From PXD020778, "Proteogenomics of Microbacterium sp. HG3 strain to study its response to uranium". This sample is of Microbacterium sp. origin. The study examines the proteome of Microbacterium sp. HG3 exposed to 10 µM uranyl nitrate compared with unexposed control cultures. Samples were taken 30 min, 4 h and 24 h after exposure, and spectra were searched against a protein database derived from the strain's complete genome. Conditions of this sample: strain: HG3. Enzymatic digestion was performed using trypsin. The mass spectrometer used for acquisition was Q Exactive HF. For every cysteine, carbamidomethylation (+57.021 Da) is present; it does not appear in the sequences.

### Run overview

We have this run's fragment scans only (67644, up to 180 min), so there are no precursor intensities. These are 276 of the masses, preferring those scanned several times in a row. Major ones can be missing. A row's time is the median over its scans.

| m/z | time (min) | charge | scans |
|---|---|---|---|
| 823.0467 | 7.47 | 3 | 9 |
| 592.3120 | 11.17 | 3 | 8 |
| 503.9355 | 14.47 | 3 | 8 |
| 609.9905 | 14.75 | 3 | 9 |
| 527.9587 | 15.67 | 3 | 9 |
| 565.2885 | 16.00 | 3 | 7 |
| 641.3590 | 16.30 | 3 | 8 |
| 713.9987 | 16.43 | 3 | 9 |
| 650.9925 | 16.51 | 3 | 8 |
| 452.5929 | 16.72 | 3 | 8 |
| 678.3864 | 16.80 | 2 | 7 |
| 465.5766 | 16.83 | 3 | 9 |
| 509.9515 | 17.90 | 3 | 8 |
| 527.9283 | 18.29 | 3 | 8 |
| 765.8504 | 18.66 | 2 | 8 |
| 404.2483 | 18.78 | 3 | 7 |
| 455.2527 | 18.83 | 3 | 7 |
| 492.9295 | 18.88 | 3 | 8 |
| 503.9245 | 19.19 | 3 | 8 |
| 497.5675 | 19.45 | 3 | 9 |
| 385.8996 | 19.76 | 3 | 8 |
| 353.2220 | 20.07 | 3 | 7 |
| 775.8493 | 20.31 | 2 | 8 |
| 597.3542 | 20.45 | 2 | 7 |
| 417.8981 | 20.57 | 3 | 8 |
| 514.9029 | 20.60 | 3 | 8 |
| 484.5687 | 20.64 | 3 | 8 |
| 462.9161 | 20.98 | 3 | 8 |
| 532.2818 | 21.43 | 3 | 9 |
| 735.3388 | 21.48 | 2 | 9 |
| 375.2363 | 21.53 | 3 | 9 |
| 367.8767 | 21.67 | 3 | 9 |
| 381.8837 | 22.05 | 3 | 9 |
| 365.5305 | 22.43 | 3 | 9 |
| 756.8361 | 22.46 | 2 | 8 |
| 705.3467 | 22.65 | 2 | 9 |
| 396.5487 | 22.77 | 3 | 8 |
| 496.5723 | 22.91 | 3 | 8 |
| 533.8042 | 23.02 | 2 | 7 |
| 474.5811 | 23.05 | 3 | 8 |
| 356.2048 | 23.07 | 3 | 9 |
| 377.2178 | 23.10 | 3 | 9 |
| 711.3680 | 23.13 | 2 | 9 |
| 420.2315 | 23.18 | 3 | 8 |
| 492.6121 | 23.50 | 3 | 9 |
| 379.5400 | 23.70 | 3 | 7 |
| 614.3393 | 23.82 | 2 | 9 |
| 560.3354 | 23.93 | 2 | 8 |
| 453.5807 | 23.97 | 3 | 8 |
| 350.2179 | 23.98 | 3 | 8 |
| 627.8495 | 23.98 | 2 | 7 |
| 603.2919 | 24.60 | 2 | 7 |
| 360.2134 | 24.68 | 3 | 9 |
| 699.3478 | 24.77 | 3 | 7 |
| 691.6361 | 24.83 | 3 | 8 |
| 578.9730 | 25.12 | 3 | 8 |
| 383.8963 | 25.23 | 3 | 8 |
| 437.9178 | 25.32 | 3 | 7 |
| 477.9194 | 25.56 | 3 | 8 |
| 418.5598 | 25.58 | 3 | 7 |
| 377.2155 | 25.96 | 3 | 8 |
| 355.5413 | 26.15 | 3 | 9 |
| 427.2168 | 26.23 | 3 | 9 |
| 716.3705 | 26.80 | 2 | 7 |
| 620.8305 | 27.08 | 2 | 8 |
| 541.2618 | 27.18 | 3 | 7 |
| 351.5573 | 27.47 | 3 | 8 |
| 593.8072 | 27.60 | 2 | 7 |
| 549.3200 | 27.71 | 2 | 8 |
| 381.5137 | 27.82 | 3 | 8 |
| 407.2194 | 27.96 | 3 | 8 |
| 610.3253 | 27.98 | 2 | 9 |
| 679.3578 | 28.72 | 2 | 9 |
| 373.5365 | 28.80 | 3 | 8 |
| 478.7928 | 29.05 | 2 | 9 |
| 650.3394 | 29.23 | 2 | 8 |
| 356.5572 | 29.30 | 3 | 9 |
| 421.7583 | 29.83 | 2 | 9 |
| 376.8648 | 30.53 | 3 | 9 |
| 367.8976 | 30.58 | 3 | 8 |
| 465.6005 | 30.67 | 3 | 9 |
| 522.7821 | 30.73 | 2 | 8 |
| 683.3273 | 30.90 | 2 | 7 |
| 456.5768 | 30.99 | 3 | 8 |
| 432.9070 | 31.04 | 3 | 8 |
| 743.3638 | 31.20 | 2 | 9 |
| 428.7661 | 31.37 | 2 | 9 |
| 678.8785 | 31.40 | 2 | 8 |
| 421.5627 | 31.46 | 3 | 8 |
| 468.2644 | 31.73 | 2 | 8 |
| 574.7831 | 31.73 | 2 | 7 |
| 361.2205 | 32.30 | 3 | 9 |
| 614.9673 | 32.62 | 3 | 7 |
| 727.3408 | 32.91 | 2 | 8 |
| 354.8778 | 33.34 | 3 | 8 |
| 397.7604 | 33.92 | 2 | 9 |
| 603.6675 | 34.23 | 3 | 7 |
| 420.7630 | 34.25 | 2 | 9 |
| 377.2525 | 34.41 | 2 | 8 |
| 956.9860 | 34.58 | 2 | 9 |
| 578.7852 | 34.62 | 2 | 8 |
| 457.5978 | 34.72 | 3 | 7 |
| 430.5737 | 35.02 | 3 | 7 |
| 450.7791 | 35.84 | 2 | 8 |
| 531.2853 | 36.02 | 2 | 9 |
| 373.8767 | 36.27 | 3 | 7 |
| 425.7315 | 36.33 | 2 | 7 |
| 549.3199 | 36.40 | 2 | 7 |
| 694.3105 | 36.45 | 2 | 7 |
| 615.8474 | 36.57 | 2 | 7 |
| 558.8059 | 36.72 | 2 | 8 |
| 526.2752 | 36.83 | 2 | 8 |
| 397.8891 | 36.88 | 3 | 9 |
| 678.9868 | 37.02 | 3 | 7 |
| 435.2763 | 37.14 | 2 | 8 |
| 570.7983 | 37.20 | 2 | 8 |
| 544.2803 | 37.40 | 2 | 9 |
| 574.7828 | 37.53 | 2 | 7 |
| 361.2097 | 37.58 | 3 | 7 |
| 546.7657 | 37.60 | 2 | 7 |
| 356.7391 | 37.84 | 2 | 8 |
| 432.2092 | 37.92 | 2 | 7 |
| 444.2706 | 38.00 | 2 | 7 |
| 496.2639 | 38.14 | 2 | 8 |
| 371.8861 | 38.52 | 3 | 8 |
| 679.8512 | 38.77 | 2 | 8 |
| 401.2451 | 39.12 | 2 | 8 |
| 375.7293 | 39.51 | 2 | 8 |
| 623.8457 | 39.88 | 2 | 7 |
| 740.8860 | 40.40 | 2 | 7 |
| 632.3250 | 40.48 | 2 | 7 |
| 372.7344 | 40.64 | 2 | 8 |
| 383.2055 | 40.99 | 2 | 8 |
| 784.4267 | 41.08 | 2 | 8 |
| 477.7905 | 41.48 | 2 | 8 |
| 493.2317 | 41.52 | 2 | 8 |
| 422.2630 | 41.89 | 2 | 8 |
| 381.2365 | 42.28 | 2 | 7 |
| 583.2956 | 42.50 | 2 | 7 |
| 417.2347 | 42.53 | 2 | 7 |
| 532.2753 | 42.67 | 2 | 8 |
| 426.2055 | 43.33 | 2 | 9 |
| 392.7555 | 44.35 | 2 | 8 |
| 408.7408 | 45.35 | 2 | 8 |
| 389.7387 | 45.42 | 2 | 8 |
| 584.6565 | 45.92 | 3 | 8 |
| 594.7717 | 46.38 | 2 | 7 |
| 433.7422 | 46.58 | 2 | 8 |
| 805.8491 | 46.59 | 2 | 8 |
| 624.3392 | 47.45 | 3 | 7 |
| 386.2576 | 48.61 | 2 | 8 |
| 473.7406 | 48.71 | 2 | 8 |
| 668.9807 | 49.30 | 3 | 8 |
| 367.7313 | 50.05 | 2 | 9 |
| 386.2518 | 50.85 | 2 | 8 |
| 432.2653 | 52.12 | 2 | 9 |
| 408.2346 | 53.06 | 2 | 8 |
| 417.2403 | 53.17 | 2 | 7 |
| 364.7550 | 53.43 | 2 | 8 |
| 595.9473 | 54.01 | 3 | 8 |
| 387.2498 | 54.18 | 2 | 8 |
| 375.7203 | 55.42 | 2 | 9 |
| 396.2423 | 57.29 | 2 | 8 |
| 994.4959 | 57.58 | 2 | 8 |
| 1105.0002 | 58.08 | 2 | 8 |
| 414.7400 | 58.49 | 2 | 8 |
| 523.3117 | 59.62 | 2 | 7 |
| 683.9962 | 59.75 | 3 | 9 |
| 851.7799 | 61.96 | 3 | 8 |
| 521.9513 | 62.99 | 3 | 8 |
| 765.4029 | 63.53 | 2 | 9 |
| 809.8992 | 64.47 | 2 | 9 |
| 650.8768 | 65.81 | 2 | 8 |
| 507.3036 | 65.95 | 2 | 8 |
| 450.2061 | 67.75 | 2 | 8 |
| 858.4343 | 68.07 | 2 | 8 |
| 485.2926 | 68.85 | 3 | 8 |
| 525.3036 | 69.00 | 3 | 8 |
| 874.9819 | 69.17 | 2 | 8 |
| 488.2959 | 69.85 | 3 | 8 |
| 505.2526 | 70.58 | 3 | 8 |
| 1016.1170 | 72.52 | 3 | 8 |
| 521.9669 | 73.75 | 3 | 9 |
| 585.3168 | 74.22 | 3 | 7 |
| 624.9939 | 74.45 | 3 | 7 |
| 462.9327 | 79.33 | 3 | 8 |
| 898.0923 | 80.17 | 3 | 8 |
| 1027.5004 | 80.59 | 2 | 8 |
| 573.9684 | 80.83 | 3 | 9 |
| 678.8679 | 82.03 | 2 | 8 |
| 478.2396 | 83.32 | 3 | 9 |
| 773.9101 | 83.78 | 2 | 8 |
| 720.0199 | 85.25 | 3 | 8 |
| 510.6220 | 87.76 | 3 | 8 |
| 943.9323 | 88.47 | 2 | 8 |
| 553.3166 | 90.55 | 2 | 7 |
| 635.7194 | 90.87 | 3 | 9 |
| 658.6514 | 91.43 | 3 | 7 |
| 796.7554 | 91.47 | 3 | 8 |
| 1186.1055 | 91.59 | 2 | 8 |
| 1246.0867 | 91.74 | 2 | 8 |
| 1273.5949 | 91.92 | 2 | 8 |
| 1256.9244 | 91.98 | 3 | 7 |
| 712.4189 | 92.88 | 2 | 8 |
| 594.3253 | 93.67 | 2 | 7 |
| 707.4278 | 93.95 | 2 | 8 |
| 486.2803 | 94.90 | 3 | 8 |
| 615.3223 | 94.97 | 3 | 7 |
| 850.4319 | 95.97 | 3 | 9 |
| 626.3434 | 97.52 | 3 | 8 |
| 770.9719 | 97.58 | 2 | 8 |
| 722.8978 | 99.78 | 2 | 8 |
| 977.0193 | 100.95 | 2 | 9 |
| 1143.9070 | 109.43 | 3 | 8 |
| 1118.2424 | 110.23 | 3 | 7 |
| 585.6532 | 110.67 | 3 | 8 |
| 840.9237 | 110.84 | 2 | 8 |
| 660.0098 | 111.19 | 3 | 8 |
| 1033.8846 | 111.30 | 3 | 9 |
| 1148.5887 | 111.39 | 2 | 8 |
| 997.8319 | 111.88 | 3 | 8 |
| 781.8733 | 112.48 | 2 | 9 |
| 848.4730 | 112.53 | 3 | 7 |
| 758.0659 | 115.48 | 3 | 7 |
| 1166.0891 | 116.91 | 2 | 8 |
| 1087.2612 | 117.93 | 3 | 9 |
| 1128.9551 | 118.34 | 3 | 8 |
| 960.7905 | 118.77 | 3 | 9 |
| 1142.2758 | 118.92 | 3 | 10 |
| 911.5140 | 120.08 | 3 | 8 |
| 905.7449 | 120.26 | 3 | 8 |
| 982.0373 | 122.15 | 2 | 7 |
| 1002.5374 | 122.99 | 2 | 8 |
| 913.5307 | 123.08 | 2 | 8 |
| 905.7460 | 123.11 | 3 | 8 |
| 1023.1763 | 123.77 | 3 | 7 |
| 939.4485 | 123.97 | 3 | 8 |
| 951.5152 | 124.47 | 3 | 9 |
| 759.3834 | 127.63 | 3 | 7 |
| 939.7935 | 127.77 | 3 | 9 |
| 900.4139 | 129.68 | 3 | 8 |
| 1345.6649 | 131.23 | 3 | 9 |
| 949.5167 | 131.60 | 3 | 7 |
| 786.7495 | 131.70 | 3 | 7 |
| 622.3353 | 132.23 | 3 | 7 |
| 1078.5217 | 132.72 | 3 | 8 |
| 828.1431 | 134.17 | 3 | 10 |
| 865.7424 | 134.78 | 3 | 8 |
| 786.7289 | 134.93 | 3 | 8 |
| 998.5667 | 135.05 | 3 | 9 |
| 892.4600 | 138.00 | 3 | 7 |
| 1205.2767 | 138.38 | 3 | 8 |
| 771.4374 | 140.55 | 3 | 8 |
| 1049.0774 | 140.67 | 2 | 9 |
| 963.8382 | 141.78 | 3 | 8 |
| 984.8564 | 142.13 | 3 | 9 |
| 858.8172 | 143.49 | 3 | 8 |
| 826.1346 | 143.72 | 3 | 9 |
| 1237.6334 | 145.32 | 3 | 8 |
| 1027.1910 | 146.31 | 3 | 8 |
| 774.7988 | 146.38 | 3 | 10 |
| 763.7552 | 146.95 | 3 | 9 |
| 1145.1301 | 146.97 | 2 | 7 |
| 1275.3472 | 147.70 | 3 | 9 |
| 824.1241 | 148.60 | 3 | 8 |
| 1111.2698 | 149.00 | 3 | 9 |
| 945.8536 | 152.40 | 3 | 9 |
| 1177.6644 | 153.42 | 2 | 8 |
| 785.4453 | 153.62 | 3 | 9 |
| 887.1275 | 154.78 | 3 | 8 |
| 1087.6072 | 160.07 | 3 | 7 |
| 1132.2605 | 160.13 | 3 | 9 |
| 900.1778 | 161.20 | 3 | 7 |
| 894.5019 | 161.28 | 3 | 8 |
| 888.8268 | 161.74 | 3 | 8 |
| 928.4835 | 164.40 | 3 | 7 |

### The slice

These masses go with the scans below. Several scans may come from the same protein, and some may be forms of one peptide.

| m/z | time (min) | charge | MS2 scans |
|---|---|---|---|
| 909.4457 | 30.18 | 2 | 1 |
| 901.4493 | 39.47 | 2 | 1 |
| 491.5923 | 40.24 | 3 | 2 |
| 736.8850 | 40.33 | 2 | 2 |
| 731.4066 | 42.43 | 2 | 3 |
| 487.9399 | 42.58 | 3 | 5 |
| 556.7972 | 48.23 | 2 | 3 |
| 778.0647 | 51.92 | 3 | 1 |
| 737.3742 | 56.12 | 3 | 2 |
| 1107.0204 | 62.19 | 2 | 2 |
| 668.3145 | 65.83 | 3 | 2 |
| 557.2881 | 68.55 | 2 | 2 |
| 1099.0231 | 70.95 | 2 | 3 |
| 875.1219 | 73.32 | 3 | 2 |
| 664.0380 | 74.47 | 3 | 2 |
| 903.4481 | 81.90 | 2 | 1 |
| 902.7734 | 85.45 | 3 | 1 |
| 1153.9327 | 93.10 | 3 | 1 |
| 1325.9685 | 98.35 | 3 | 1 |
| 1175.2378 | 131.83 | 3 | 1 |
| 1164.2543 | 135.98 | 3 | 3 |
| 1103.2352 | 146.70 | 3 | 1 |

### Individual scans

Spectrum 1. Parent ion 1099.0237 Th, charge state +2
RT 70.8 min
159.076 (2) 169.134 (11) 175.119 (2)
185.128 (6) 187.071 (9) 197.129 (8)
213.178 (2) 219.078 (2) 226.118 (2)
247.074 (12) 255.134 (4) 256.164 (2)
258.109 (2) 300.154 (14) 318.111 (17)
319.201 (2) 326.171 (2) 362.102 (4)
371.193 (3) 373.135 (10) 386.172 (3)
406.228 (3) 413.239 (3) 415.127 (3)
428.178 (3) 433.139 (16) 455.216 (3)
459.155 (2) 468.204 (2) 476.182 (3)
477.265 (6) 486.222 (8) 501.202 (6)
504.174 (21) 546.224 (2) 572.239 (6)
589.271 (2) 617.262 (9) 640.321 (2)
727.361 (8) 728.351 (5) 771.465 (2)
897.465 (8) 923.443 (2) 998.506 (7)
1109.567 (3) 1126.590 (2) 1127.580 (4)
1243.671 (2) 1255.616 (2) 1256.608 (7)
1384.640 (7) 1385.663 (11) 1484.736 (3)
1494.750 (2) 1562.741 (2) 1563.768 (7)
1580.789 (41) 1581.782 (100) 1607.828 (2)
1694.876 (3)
Marked peaks:
* 159.076 = a2
* 187.071 = b2
* 300.154 = int DAL
* 318.111 = b3
* 319.201 = y3
* 326.171 = int PVE
* 362.102 = int DMD
* 406.228 = y4
* 415.127 = b4-H2O
* 433.139 = b4
* 455.216 = int PVEE
* 476.182 = a5
* 477.265 = y5
* 486.222 = int VEEQ
* 504.174 = b5
* 617.262 = b6
* 640.321 = y6
* 727.361 = y7
* 897.465 = y9
* 998.506 = y10
* 1126.590 = y11
* 1255.616 = y12
* 1384.640 = y13
* 1563.768 = y15-NH3
* 1580.789 = y15
Best match: ADMDALPVEEQTGLSYASTAK, 99%
From: Amidohydrolase (PWF71_02075, A0AAJ5VC13, Microbacterium maritypicum)

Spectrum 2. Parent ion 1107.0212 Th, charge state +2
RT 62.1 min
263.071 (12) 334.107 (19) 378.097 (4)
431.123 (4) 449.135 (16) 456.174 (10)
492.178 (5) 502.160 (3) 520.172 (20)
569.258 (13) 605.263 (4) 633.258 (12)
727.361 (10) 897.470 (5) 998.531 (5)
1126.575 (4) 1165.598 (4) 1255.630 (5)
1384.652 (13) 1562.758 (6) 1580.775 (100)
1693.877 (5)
Relative to scan 1, this peptide measures about 15.99 Da heavier. Recurring here: scan 1's y7, y9, y11, y12, y13 and y15. Moved by the same mass: that scan's b3 to 334.107, b4 to 449.135, b5 to 520.172, b6 to 633.258.
Marked peaks:
* 263.071 = int DM(ox)
* 334.107 = b3
* 378.097 = int DM(ox)D
* 431.123 = b4-H2O
* 449.135 = b4
* 456.174 = b5-CH4SO
* 492.178 = a5
* 502.160 = b5-H2O
* 520.172 = b5
* 569.258 = b6-CH4SO
* 605.263 = a6
* 633.258 = b6
* 727.361 = y7
* 897.470 = y9
* 998.531 = y10
* 1126.575 = y11
* 1255.630 = y12
* 1384.652 = y13
* 1562.758 = y15-H2O
* 1580.775 = y15
* 1693.877 = y16
Best match: ADM(ox)DALPVEEQTGLSYASTAK, 99%
From: Amidohydrolase (PWF71_02075, A0AAJ5VC13, Microbacterium maritypicum)

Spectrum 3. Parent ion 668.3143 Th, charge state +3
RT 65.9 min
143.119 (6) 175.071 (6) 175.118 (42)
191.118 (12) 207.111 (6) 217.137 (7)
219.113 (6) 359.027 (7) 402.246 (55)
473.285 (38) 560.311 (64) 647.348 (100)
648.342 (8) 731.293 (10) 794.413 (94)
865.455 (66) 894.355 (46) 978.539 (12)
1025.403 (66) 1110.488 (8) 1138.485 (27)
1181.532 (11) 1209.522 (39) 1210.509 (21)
Marked peaks:
* 175.071 = a2
* 175.118 = y1
* 191.118 = int AF-CO
* 219.113 = int AF
* 402.246 = y4
* 473.285 = y5
* 560.311 = y6
* 647.348 = y7
* 731.293 = b6
* 794.413 = y8
* 865.455 = y9
* 894.355 = b7
* 978.539 = y10
* 1025.403 = b8
* 1110.488 = a9
* 1138.485 = b9
* 1181.532 = a10
* 1209.522 = b10
Best match: DSEDRQYMLAFSSAGAVR, 99%

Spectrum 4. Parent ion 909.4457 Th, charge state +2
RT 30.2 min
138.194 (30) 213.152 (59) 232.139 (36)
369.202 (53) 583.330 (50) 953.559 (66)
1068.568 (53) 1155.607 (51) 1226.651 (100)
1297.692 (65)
Marked peaks:
* 232.139 = y2
* 369.202 = y3
* 583.330 = y5
* 953.559 = y9
* 1068.568 = y10
* 1155.607 = y11
* 1226.651 = y12
* 1297.692 = y13
Best match: SGTQM(ox)AASDGLTVTLHGR, 90%
From: Amidohydrolase (PWF71_02075, A0AAJ5VC13, Microbacterium maritypicum)

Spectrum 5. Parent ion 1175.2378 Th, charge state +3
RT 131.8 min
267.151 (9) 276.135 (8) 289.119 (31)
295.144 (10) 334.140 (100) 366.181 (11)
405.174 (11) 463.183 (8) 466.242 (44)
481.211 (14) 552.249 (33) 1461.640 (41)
Marked peaks:
* 267.151 = int FF-CO
* 276.135 = int FQ
* 295.144 = int FF
* 334.140 = b3
* 366.181 = int AFF
* 466.242 = y3
* 481.211 = b4
* 552.249 = b5
* 1461.640 = y11
Best match: DAFFAFQDAGVTDVVRPLIPEGFTYWDYQR, 60%
From: Exodeoxyribonuclease III (PWF71_15720, A0AAJ5VAL3, Microbacterium maritypicum), if the peptide is right

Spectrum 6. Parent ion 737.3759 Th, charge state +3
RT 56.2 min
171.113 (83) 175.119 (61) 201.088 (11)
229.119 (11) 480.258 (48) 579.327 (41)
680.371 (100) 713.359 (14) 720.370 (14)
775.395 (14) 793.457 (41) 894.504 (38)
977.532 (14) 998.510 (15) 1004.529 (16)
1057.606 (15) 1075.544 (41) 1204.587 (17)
Marked peaks:
* 171.113 = b2
* 175.119 = y1
* 229.119 = int VE
* 480.258 = y4
* 579.327 = y5
* 680.371 = y6
* 713.359 = y13-NH3^2
* 793.457 = y7
* 894.504 = y8
Best match: VAPTGNVETTQAM(ox)TLTVYAAR, 90%

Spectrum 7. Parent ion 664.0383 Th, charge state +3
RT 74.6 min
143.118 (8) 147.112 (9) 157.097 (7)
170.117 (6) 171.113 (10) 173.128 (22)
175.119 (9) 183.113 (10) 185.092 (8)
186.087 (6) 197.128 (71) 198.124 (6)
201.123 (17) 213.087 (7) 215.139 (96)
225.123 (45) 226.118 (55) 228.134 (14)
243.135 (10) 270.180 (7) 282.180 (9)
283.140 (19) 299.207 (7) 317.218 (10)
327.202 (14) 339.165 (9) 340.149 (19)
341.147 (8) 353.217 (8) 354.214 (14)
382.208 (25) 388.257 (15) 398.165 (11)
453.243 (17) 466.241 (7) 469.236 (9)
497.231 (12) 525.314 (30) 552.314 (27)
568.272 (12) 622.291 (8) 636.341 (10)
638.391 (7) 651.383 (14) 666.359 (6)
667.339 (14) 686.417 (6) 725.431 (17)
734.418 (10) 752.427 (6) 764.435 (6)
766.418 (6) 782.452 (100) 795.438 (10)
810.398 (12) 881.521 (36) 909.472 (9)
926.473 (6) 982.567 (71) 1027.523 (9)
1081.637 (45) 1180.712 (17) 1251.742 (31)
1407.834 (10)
Marked peaks:
* 143.118 = int VA-CO
* 147.112 = y1
* 157.097 = int GV
* 171.113 = int VA
* 185.092 = int DP-CO
* 186.087 = int QG
* 198.124 = int PQ-CO
* 213.087 = int DP
* 215.139 = a2
* 225.123 = b2-H2O
* 226.118 = int PQ
* 228.134 = int GVA
* 243.135 = b2
* 270.180 = int VAV
* 283.140 = int PQG
* 299.207 = y3-H2O
* 317.218 = y3
* 327.202 = int GVAV
* 340.149 = b3-H2O
* 341.147 = int DPQ
* 354.214 = y7-H2O^2
* 382.208 = int PQGV
* 388.257 = y4
* 398.165 = int DPQG
* 453.243 = int PQGVA
* 525.314 = y5
* 552.314 = int PQGVAV
* 725.431 = y7
* 764.435 = y8-H2O
* 782.452 = y8
* 810.398 = b8
* 881.521 = y9
* 909.472 = b9
* 982.567 = y10
* 1081.637 = y11
* 1180.712 = y12
* 1251.742 = y13
* 1407.834 = y15
Best match: EIDPQGVAVVTVGSIHAGLK, 99%
From: Amidohydrolase (PWF71_02075, A0AAJ5VC13, Microbacterium maritypicum)
Likely co-fragmented peptide: LSVTMGSYSLLR (2+, m/z 663.86): y1 175.119, b2 201.123, y5 651.383, y7 795.438, y8 926.473, y9 1027.523

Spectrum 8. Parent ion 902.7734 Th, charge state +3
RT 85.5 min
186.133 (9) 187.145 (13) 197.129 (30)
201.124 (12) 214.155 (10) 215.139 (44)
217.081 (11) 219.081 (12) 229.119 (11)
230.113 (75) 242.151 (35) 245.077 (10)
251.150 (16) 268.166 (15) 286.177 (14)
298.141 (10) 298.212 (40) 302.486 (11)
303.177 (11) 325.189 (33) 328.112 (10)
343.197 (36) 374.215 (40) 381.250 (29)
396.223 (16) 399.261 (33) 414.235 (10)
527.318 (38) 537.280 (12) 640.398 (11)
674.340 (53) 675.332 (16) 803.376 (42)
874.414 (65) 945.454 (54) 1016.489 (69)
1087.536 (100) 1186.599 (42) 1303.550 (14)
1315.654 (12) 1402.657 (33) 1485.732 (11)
Marked peaks:
* 187.145 = int LT-CO
* 197.129 = int LT-H2O
* 201.124 = int EV-CO
* 214.155 = int QL-CO
* 215.139 = int LT
* 217.081 = int TD
* 219.081 = int AM(ox)
* 229.119 = int EV
* 230.113 = int TQ
* 242.151 = int QL
* 245.077 = int DE
* 268.166 = int ALT-H2O
* 286.177 = int ALT
* 298.212 = b3
* 303.177 = y2
* 325.189 = int LTQ-H2O
* 343.197 = int LTQ
* 374.215 = y3
* 381.250 = b4-H2O
* 399.261 = b4
* 414.235 = int ALTQ
* 527.318 = b5
* 537.280 = y4
* 640.398 = b6
* 674.340 = y5
* 803.376 = y6
* 874.414 = y7
* 945.454 = y8
* 1016.489 = y9
* 1087.536 = y10
* 1186.599 = y11
* 1315.654 = y12
* 1402.657 = y13
Best match: LALTQLTDETAM(ox)SEVAAAAEHYAQR, 99%

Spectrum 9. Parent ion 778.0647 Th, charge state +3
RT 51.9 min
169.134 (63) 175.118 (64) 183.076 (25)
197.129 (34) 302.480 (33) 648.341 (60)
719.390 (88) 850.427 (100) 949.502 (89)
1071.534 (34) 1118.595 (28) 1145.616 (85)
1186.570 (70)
Marked peaks:
* 169.134 = int PV-CO
* 175.118 = y1
* 197.129 = int PV
* 648.341 = y6
* 719.390 = y7
* 850.427 = y8
* 949.502 = y9
* 1071.534 = b11
* 1145.616 = y11
* 1186.570 = b12
Best match: GGHGSRPHATIDPVVMAAATVMR selected as M+1, 90%
From: Amidohydrolase (PWF71_02075, A0AAJ5VC13, Microbacterium maritypicum)

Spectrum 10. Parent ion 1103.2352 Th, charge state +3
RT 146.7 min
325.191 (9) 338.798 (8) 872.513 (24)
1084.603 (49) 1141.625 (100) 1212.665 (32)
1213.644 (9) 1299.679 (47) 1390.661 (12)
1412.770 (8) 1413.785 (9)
Marked peaks:
* 872.513 = y8
* 1084.603 = y10
* 1141.625 = y11
* 1212.665 = y12
* 1299.679 = y13
* 1412.770 = y14
* 1413.785 = y14+i
Best match: DKDSILADTMEAVIGATYLSAGPDAATELVLR selected as M+1, 60%

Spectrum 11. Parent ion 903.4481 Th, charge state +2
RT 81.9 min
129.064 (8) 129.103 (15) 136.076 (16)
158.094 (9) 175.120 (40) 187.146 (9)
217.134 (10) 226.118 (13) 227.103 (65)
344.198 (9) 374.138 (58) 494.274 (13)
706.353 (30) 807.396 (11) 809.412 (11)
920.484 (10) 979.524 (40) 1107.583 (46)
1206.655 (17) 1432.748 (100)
Marked peaks:
* 158.094 = y1-NH3
* 175.120 = y1
* 227.103 = b2
* 374.138 = b3
* 809.412 = y7
* 979.524 = y9
* 1107.583 = y10
* 1206.655 = y11
* 1432.748 = y13
Best match: PEM(ox)PEVQGLSTFLGER, 90%

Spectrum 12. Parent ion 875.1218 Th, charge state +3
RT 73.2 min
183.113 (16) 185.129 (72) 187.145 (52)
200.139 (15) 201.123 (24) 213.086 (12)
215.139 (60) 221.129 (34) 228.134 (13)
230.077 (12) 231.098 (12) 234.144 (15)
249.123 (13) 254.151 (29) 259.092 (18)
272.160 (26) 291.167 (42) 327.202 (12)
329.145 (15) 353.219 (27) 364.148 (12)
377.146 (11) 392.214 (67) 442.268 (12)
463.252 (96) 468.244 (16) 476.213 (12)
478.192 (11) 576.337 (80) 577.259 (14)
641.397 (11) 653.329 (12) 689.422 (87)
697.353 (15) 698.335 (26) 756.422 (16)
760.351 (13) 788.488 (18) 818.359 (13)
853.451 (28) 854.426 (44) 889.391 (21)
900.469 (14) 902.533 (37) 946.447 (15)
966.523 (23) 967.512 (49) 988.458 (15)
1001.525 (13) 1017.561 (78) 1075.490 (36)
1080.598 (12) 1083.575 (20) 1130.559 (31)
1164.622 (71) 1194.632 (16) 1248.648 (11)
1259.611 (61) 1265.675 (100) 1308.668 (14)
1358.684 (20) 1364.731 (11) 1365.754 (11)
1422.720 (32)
Marked peaks:
* 183.113 = int IS-H2O
* 185.129 = b2
* 200.139 = int AK
* 201.123 = int IS
* 213.086 = int TE-H2O
* 221.129 = int TF-CO
* 230.077 = int DN
* 231.098 = int TE
* 234.144 = y2
* 249.123 = int TF
* 254.151 = b3-H2O
* 259.092 = int EE
* 272.160 = b3
* 291.167 = y3
* 327.202 = int NVI
* 329.145 = int DNV
* 353.219 = b4-H2O
* 364.148 = int TFD
* 377.146 = int FDN
* 392.214 = y4
* 442.268 = b5
* 463.252 = y5
* 476.213 = int FDNV
* 478.192 = int TFDN
* 576.337 = y6
* 641.397 = b7
* 689.422 = y7
* 756.422 = b8
* 788.488 = y8
* 853.451 = y16-H2O^2
* 900.469 = b10
* 902.533 = y9
* 1001.525 = b11
* 1017.561 = y10
* 1130.559 = b12
* 1164.622 = y11
* 1248.648 = y12-NH3
* 1259.611 = b13
* 1265.675 = y12
* 1358.684 = b14
* 1364.731 = y13
Best match: AISVAKADGSTEEVTFDNVIIATGSK, 99%

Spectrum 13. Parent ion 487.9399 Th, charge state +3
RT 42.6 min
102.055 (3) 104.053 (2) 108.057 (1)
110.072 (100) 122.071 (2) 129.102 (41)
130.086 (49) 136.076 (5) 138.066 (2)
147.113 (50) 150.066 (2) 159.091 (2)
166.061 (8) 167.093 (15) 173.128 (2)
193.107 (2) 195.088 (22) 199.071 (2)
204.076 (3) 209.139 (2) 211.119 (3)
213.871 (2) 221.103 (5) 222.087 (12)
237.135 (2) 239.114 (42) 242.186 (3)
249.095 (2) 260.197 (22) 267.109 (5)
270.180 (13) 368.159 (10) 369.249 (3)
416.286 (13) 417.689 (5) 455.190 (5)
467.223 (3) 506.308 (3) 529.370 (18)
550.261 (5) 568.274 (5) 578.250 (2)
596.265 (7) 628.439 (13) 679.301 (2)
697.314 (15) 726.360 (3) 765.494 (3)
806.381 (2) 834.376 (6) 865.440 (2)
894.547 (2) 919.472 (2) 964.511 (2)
Marked peaks:
* 102.055 = imm(E)
* 110.072 = imm(H)
* 129.102 = y1-H2O
* 130.086 = y1-NH3
* 147.113 = y1
* 209.139 = int HV-CO
* 211.119 = a2
* 221.103 = b2-H2O
* 237.135 = int HV
* 239.114 = b2
* 242.186 = y2-H2O
* 260.197 = y2
* 267.109 = int HE
* 270.180 = int VLG
* 368.159 = b3
* 369.249 = int VLGV
* 416.286 = y4
* 417.689 = b7^2
* 455.190 = b4
* 467.223 = b8^2
* 529.370 = y5
* 550.261 = b5-H2O
* 568.274 = b5
* 628.439 = y6
* 679.301 = b6-H2O
* 697.314 = b6
* 765.494 = y7
* 806.381 = a7
* 834.376 = b7
* 894.547 = y8
Best match: THESLEHVLGVIK, 99%

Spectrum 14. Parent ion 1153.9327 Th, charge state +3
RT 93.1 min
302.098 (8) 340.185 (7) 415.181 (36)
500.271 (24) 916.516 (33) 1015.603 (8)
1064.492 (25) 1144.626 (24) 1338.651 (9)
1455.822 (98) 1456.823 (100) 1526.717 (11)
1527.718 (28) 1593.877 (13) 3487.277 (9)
Marked peaks:
* 302.098 = int GED
* 340.185 = int PEI
* 415.181 = b4
* 916.516 = y10
* 1064.492 = b10
* 1144.626 = y12
* 1455.822 = y15
* 1456.823 = y15+i
* 1526.717 = b14
* 1527.718 = b14+i
Best match: LGEDIPTNHSPFFAPEIHPTIEVGVTALSAAAR selected as M+2, 60%
From: Amidohydrolase (PWF71_02075, A0AAJ5VC13, Microbacterium maritypicum), if the peptide is right

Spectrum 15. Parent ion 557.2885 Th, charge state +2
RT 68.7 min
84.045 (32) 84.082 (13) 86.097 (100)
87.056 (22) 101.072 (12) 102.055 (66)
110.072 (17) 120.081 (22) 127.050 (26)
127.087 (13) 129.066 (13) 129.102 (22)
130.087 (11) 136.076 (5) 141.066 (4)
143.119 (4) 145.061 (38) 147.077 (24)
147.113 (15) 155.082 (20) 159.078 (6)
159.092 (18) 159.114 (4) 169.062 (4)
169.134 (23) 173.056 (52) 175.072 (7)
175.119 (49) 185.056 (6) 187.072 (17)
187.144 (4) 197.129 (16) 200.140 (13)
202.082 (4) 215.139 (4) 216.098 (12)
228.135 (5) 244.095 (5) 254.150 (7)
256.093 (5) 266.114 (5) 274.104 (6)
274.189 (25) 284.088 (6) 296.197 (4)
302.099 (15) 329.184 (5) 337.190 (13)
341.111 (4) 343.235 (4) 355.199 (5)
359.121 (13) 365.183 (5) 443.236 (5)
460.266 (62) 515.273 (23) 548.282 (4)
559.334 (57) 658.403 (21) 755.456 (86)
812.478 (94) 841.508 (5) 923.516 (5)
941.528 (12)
Marked peaks:
* 84.045 = imm(E-H2O)
* 102.055 = imm(E)
* 127.087 = int GP-CO
* 145.061 = a2
* 155.082 = int GP
* 159.078 = int GE-CO
* 159.092 = imm(W)
* 169.062 = int GE-H2O
* 169.134 = int PV-CO
* 173.056 = b2
* 175.119 = y1
* 187.072 = int GE
* 197.129 = int PV
* 244.095 = int GEG
* 254.150 = int GPV
* 274.104 = a3
* 274.189 = y2
* 284.088 = b3-H2O
* 296.197 = int PVV
* 302.099 = b3
* 341.111 = b4-H2O
* 359.121 = b4
* 443.236 = y3-NH3
* 460.266 = y3
* 548.282 = precursor-H2O^2
* 559.334 = y4
* 658.403 = y5
* 755.456 = y6
* 812.478 = y7
* 923.516 = y8-H2O
* 941.528 = y8
Best match: N(deam)GEGPVVWVR, 98%
From: Amidohydrolase (PWF71_02075, A0AAJ5VC13, Microbacterium maritypicum)

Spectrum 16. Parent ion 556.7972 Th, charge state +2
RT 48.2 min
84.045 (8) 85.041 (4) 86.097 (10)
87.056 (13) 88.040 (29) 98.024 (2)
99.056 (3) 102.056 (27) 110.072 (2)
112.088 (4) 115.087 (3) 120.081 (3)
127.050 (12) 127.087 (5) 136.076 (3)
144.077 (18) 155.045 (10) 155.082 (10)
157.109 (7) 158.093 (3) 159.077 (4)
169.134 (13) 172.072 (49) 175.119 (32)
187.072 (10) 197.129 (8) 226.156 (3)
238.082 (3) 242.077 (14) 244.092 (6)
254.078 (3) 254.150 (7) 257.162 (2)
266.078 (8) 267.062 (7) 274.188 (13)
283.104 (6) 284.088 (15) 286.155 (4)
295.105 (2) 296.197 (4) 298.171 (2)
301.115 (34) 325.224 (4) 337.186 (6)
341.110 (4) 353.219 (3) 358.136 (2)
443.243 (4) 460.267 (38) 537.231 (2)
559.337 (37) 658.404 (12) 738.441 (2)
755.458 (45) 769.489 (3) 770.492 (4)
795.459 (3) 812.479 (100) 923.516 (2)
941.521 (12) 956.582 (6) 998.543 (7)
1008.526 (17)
Compared with scan 15, this peptide measures about 0.98 Da lighter. Shared peaks include that scan's y1, y2, y3, y4, y5, y6, y7 and y8. Shifted by that mass: scan 15's b2 to 172.072, b3 to 301.115, b4 to 358.136.
Marked peaks:
* 84.045 = imm(E-H2O)
* 87.056 = a1
* 102.056 = imm(E)
* 112.088 = imm(R-NH3)
* 127.087 = int GP-CO
* 144.077 = a2
* 155.045 = b2-NH3
* 155.082 = int GP
* 157.109 = y1-H2O
* 158.093 = y1-NH3
* 159.077 = int GE-CO
* 169.134 = int PV-CO
* 172.072 = b2
* 175.119 = y1
* 187.072 = int GE
* 197.129 = int PV
* 244.092 = int GEG
* 254.150 = int GPV
* 257.162 = y2-NH3
* 274.188 = y2
* 283.104 = b3-H2O
* 284.088 = b3-NH3
* 286.155 = int VW
* 296.197 = int PVV
* 301.115 = b3
* 341.110 = b4-NH3
* 353.219 = int GPVV
* 358.136 = b4
* 443.243 = y3-NH3
* 460.267 = y3
* 537.231 = b6-NH3
* 559.337 = y4
* 658.404 = y5
* 755.458 = y6
* 795.459 = y7-NH3
* 812.479 = y7
* 923.516 = y8-H2O
* 941.521 = y8
* 998.543 = y9
Best match: NGEGPVVWVR, 99%
From: Amidohydrolase (PWF71_02075, A0AAJ5VC13, Microbacterium maritypicum)

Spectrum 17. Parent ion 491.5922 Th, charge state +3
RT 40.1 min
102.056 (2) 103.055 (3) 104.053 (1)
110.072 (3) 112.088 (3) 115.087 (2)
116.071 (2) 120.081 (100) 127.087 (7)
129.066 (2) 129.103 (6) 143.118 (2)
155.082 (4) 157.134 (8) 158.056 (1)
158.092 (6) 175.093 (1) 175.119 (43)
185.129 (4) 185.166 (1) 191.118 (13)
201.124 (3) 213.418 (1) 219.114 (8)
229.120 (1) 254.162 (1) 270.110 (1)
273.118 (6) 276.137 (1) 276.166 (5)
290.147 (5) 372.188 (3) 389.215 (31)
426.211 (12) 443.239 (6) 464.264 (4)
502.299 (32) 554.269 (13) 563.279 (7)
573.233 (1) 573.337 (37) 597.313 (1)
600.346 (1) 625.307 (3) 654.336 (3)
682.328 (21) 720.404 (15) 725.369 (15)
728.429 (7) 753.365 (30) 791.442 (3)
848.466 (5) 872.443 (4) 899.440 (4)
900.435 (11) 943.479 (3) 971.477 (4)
Marked peaks:
* 112.088 = imm(R-NH3)
* 120.081 = imm(F)
* 127.087 = int PG-CO
* 129.066 = int AG
* 155.082 = int PG
* 157.134 = int AI-CO
* 158.092 = y1-NH3
* 175.119 = y1
* 185.129 = int AI
* 191.118 = int AF-CO
* 219.114 = int AF
* 254.162 = b2
* 270.110 = int PGD
* 273.118 = y2-NH3
* 276.137 = int GAF
* 290.147 = y2
* 372.188 = y3-NH3
* 389.215 = y3
* 426.211 = b4
* 502.299 = y4
* 554.269 = b5
* 573.337 = y5
* 597.313 = a6
* 625.307 = b6
* 654.336 = a7
* 682.328 = b7
* 720.404 = y6
* 725.369 = a8
* 753.365 = b8
* 791.442 = y7
* 848.466 = y8
* 872.443 = a9
* 900.435 = b9
* 943.479 = a10
* 971.477 = b10
Best match: RPGDQAGAFAIVDR, 99%
From: UDP-glucose 4-epimerase (galE, A0AAD3X5L1, Microbacterium maritypicum)

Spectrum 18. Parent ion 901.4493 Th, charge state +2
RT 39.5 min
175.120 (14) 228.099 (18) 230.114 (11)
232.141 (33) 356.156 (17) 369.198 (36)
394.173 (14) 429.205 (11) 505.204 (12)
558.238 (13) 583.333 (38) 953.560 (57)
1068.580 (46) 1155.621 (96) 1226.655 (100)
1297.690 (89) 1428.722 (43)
Compared with scan 4, the neutral mass is about 15.99 Da lighter. Recurring here: that scan's y2, y3, y5, y9, y10, y11, y12 and y13.
Marked peaks:
* 175.120 = y1
* 228.099 = b3-H2O
* 230.114 = int TQ
* 232.141 = y2
* 356.156 = b4-H2O
* 369.198 = y3
* 505.204 = b5
* 558.238 = b6-H2O
* 583.333 = y5
* 953.560 = y9
* 1068.580 = y10
* 1155.621 = y11
* 1226.655 = y12
* 1297.690 = y13
* 1428.722 = y14
Best match: SGTQMAASDGLTVTLHGR, 99%
From: Amidohydrolase (PWF71_02075, A0AAJ5VC13, Microbacterium maritypicum)

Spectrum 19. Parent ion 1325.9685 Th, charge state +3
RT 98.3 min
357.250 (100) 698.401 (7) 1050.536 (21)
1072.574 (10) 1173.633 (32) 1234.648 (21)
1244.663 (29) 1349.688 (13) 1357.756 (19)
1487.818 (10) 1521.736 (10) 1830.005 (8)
Marked peaks:
* 357.250 = y3
* 1050.536 = b9
* 1072.574 = y9
* 1173.633 = y10
* 1234.648 = b11
* 1244.663 = y11
* 1349.688 = b12
* 1357.756 = y12
* 1521.736 = b14
Best match: VAEPDRPVWAIDGDGCFQMTNQELATCTINNIPIK selected as M+2, 60% or VAEPDRPVWAIDGDGCFQMTN(deam)QELATCTINNIPIK selected as M+1, 20%
The 1 Da shift has two readings: isotope or deamidation.

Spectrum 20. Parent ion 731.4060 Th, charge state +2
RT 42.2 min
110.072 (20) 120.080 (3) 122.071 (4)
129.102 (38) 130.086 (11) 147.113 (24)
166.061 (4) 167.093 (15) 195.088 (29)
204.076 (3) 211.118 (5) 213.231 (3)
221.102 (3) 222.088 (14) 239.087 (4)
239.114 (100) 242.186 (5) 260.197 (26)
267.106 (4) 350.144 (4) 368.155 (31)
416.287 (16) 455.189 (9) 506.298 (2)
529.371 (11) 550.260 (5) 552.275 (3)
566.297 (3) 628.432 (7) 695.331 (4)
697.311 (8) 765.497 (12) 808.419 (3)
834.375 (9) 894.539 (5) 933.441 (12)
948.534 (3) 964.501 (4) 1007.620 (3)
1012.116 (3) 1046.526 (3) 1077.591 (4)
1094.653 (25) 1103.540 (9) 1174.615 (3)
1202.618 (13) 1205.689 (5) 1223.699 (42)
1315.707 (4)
The same neutral mass as scan 13, in a different charge state and at about the same time. Shared peaks include scan 13's b7, y1, y2, y4, y5, y6, y7 and y8.
Marked peaks:
* 110.072 = imm(H)
* 129.102 = y1-H2O
* 130.086 = y1-NH3
* 147.113 = y1
* 211.118 = a2
* 221.102 = b2-H2O
* 239.114 = b2
* 242.186 = y2-H2O
* 260.197 = y2
* 350.144 = b3-H2O
* 368.155 = b3
* 416.287 = y4
* 455.189 = b4
* 529.371 = y5
* 550.260 = b5-H2O
* 552.275 = b10^2
* 628.432 = y6
* 697.311 = b6
* 765.497 = y7
* 834.375 = b7
* 894.539 = y8
* 933.441 = b8
* 1007.620 = y9
* 1046.526 = b9
* 1094.653 = y10
* 1103.540 = b10
* 1174.615 = a11
* 1202.618 = b11
* 1205.689 = y11-H2O
* 1223.699 = y11
* 1315.707 = b12
Best match: THESLEHVLGVIK, 99%

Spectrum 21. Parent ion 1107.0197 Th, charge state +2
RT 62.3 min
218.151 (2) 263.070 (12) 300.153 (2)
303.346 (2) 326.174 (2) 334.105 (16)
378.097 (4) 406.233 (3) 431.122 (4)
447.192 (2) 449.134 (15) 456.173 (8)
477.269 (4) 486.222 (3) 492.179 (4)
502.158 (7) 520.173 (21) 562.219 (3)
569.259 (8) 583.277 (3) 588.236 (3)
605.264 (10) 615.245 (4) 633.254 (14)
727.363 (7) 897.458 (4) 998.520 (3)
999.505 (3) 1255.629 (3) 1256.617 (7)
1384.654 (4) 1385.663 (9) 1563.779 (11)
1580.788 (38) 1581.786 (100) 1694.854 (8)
The same precursor as scan 2 and at about the same time. Shared peaks include that scan's b5, b6, y7, y9, y10, y12, y13 and y15.
Marked peaks:
* 218.151 = y2
* 263.070 = int DM(ox)
* 326.174 = int PVE
* 334.105 = b3
* 378.097 = int DM(ox)D
* 406.233 = y4
* 431.122 = b4-H2O
* 447.192 = int M(ox)DAL
* 449.134 = b4
* 456.173 = b5-CH4SO
* 477.269 = y5
* 486.222 = int VEEQ
* 492.179 = a5
* 502.158 = b5-H2O
* 520.173 = b5
* 569.259 = b6-CH4SO
* 583.277 = int PVEEQ
* 605.264 = a6
* 615.245 = b6-H2O
* 633.254 = b6
* 727.363 = y7
* 897.458 = y9
* 998.520 = y10
* 1255.629 = y12
* 1384.654 = y13
* 1563.779 = y15-NH3
* 1580.788 = y15
Best match: ADM(ox)DALPVEEQTGLSYASTAK, 99%
From: Amidohydrolase (PWF71_02075, A0AAJ5VC13, Microbacterium maritypicum)

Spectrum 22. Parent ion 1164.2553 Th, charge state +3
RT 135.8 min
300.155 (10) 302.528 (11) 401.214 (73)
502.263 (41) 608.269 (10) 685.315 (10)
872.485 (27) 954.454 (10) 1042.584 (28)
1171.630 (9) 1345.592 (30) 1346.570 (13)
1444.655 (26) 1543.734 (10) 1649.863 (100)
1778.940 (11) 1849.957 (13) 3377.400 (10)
Marked peaks:
* 300.155 = b3
* 401.214 = y3
* 502.263 = y4
* 608.269 = int PSFFE
* 685.315 = b7
* 872.485 = y8
* 954.454 = b10
* 1042.584 = y10
* 1171.630 = y11
* 1345.592 = b13
* 1444.655 = b14
* 1543.734 = b15
* 1649.863 = y15
Best match: EAVSPSNPTAFDEVVVAQPSFFEGLGSLLTPER, 90%

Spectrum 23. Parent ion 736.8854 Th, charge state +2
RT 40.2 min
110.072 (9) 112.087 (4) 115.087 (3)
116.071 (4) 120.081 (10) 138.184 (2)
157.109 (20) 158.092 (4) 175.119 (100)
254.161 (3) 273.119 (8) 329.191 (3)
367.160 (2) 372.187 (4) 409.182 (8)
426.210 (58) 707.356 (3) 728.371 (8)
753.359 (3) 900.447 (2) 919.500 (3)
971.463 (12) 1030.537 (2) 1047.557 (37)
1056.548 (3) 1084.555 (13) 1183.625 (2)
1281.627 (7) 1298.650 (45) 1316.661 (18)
The same neutral mass as scan 17, at another charge and at about the same time. The peaks in common include scan 17's b2, b4, b8, b10 and y1.
Marked peaks:
* 112.087 = imm(R-NH3)
* 120.081 = imm(F)
* 157.109 = y1-H2O
* 158.092 = y1-NH3
* 175.119 = y1
* 254.161 = b2
* 273.119 = y2-NH3
* 372.187 = y3-NH3
* 409.182 = b4-NH3
* 426.210 = b4
* 728.371 = precursor-NH3^2
* 753.359 = b8
* 919.500 = y9
* 971.463 = b10
* 1030.537 = y10-NH3
* 1047.557 = y10
* 1084.555 = b11
* 1183.625 = b12
* 1281.627 = b13-NH3
* 1298.650 = b13
* 1316.661 = y13
Best match: RPGDQAGAFAIVDR, 99%
From: UDP-glucose 4-epimerase (galE, A0AAD3X5L1, Microbacterium maritypicum)

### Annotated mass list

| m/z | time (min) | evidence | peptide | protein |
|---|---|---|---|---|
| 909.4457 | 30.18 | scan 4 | SGTQM(ox)AASDGLTVTLHGR | Amidohydrolase (A0AAJ5VC13) |
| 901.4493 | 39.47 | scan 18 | SGTQMAASDGLTVTLHGR | Amidohydrolase (A0AAJ5VC13) |
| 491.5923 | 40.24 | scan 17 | RPGDQAGAFAIVDR | galE |
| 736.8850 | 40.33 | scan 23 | RPGDQAGAFAIVDR | galE |
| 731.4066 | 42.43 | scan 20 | THESLEHVLGVIK | - |
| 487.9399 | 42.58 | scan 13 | THESLEHVLGVIK | - |
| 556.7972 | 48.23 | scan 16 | NGEGPVVWVR | Amidohydrolase (A0AAJ5VC13) |
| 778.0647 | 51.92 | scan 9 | GGHGSRPHATIDPVVMAAATVMR selected as M+1 | Amidohydrolase (A0AAJ5VC13) |
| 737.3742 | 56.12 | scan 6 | VAPTGNVETTQAM(ox)TLTVYAAR | - |
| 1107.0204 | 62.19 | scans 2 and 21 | ADM(ox)DALPVEEQTGLSYASTAK | Amidohydrolase (A0AAJ5VC13) |
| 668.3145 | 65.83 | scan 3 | DSEDRQYMLAFSSAGAVR | - |
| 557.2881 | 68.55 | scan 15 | N(deam)GEGPVVWVR | Amidohydrolase (A0AAJ5VC13) |
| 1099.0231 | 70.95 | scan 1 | ADMDALPVEEQTGLSYASTAK | Amidohydrolase (A0AAJ5VC13) |
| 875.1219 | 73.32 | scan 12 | AISVAKADGSTEEVTFDNVIIATGSK | - |
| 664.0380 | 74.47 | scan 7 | EIDPQGVAVVTVGSIHAGLK | Amidohydrolase (A0AAJ5VC13) |
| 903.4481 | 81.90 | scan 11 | PEM(ox)PEVQGLSTFLGER | - |
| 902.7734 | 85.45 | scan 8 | LALTQLTDETAM(ox)SEVAAAAEHYAQR | - |
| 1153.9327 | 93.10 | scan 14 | LGEDIPTNHSPFFAPEIHPTIEVGVTALSAAAR selected as M+2 (uncertain) | Amidohydrolase (A0AAJ5VC13), if the peptide is right |
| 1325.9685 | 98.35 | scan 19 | VAEPDRPVWAIDGDGCFQMTNQELATCTINNIPIK selected as M+2 (uncertain) | - |
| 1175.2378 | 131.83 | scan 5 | DAFFAFQDAGVTDVVRPLIPEGFTYWDYQR (uncertain) | Exodeoxyribonuclease III (A0AAJ5VAL3), if the peptide is right |
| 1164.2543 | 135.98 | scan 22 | EAVSPSNPTAFDEVVVAQPSFFEGLGSLLTPER | - |
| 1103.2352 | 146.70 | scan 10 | DKDSILADTMEAVIGATYLSAGPDAATELVLR selected as M+1 (uncertain) | - |

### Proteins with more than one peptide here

- Scans 1, 2, 4, 7, 9, 15, 16, 18 and 21: 5 peptides of Amidohydrolase (PWF71_02075, A0AAJ5VC13, Microbacterium maritypicum). These scans cover residues 55-85, 176-216 and 224-243 of its 404 residues. Scan 14 may belong here too.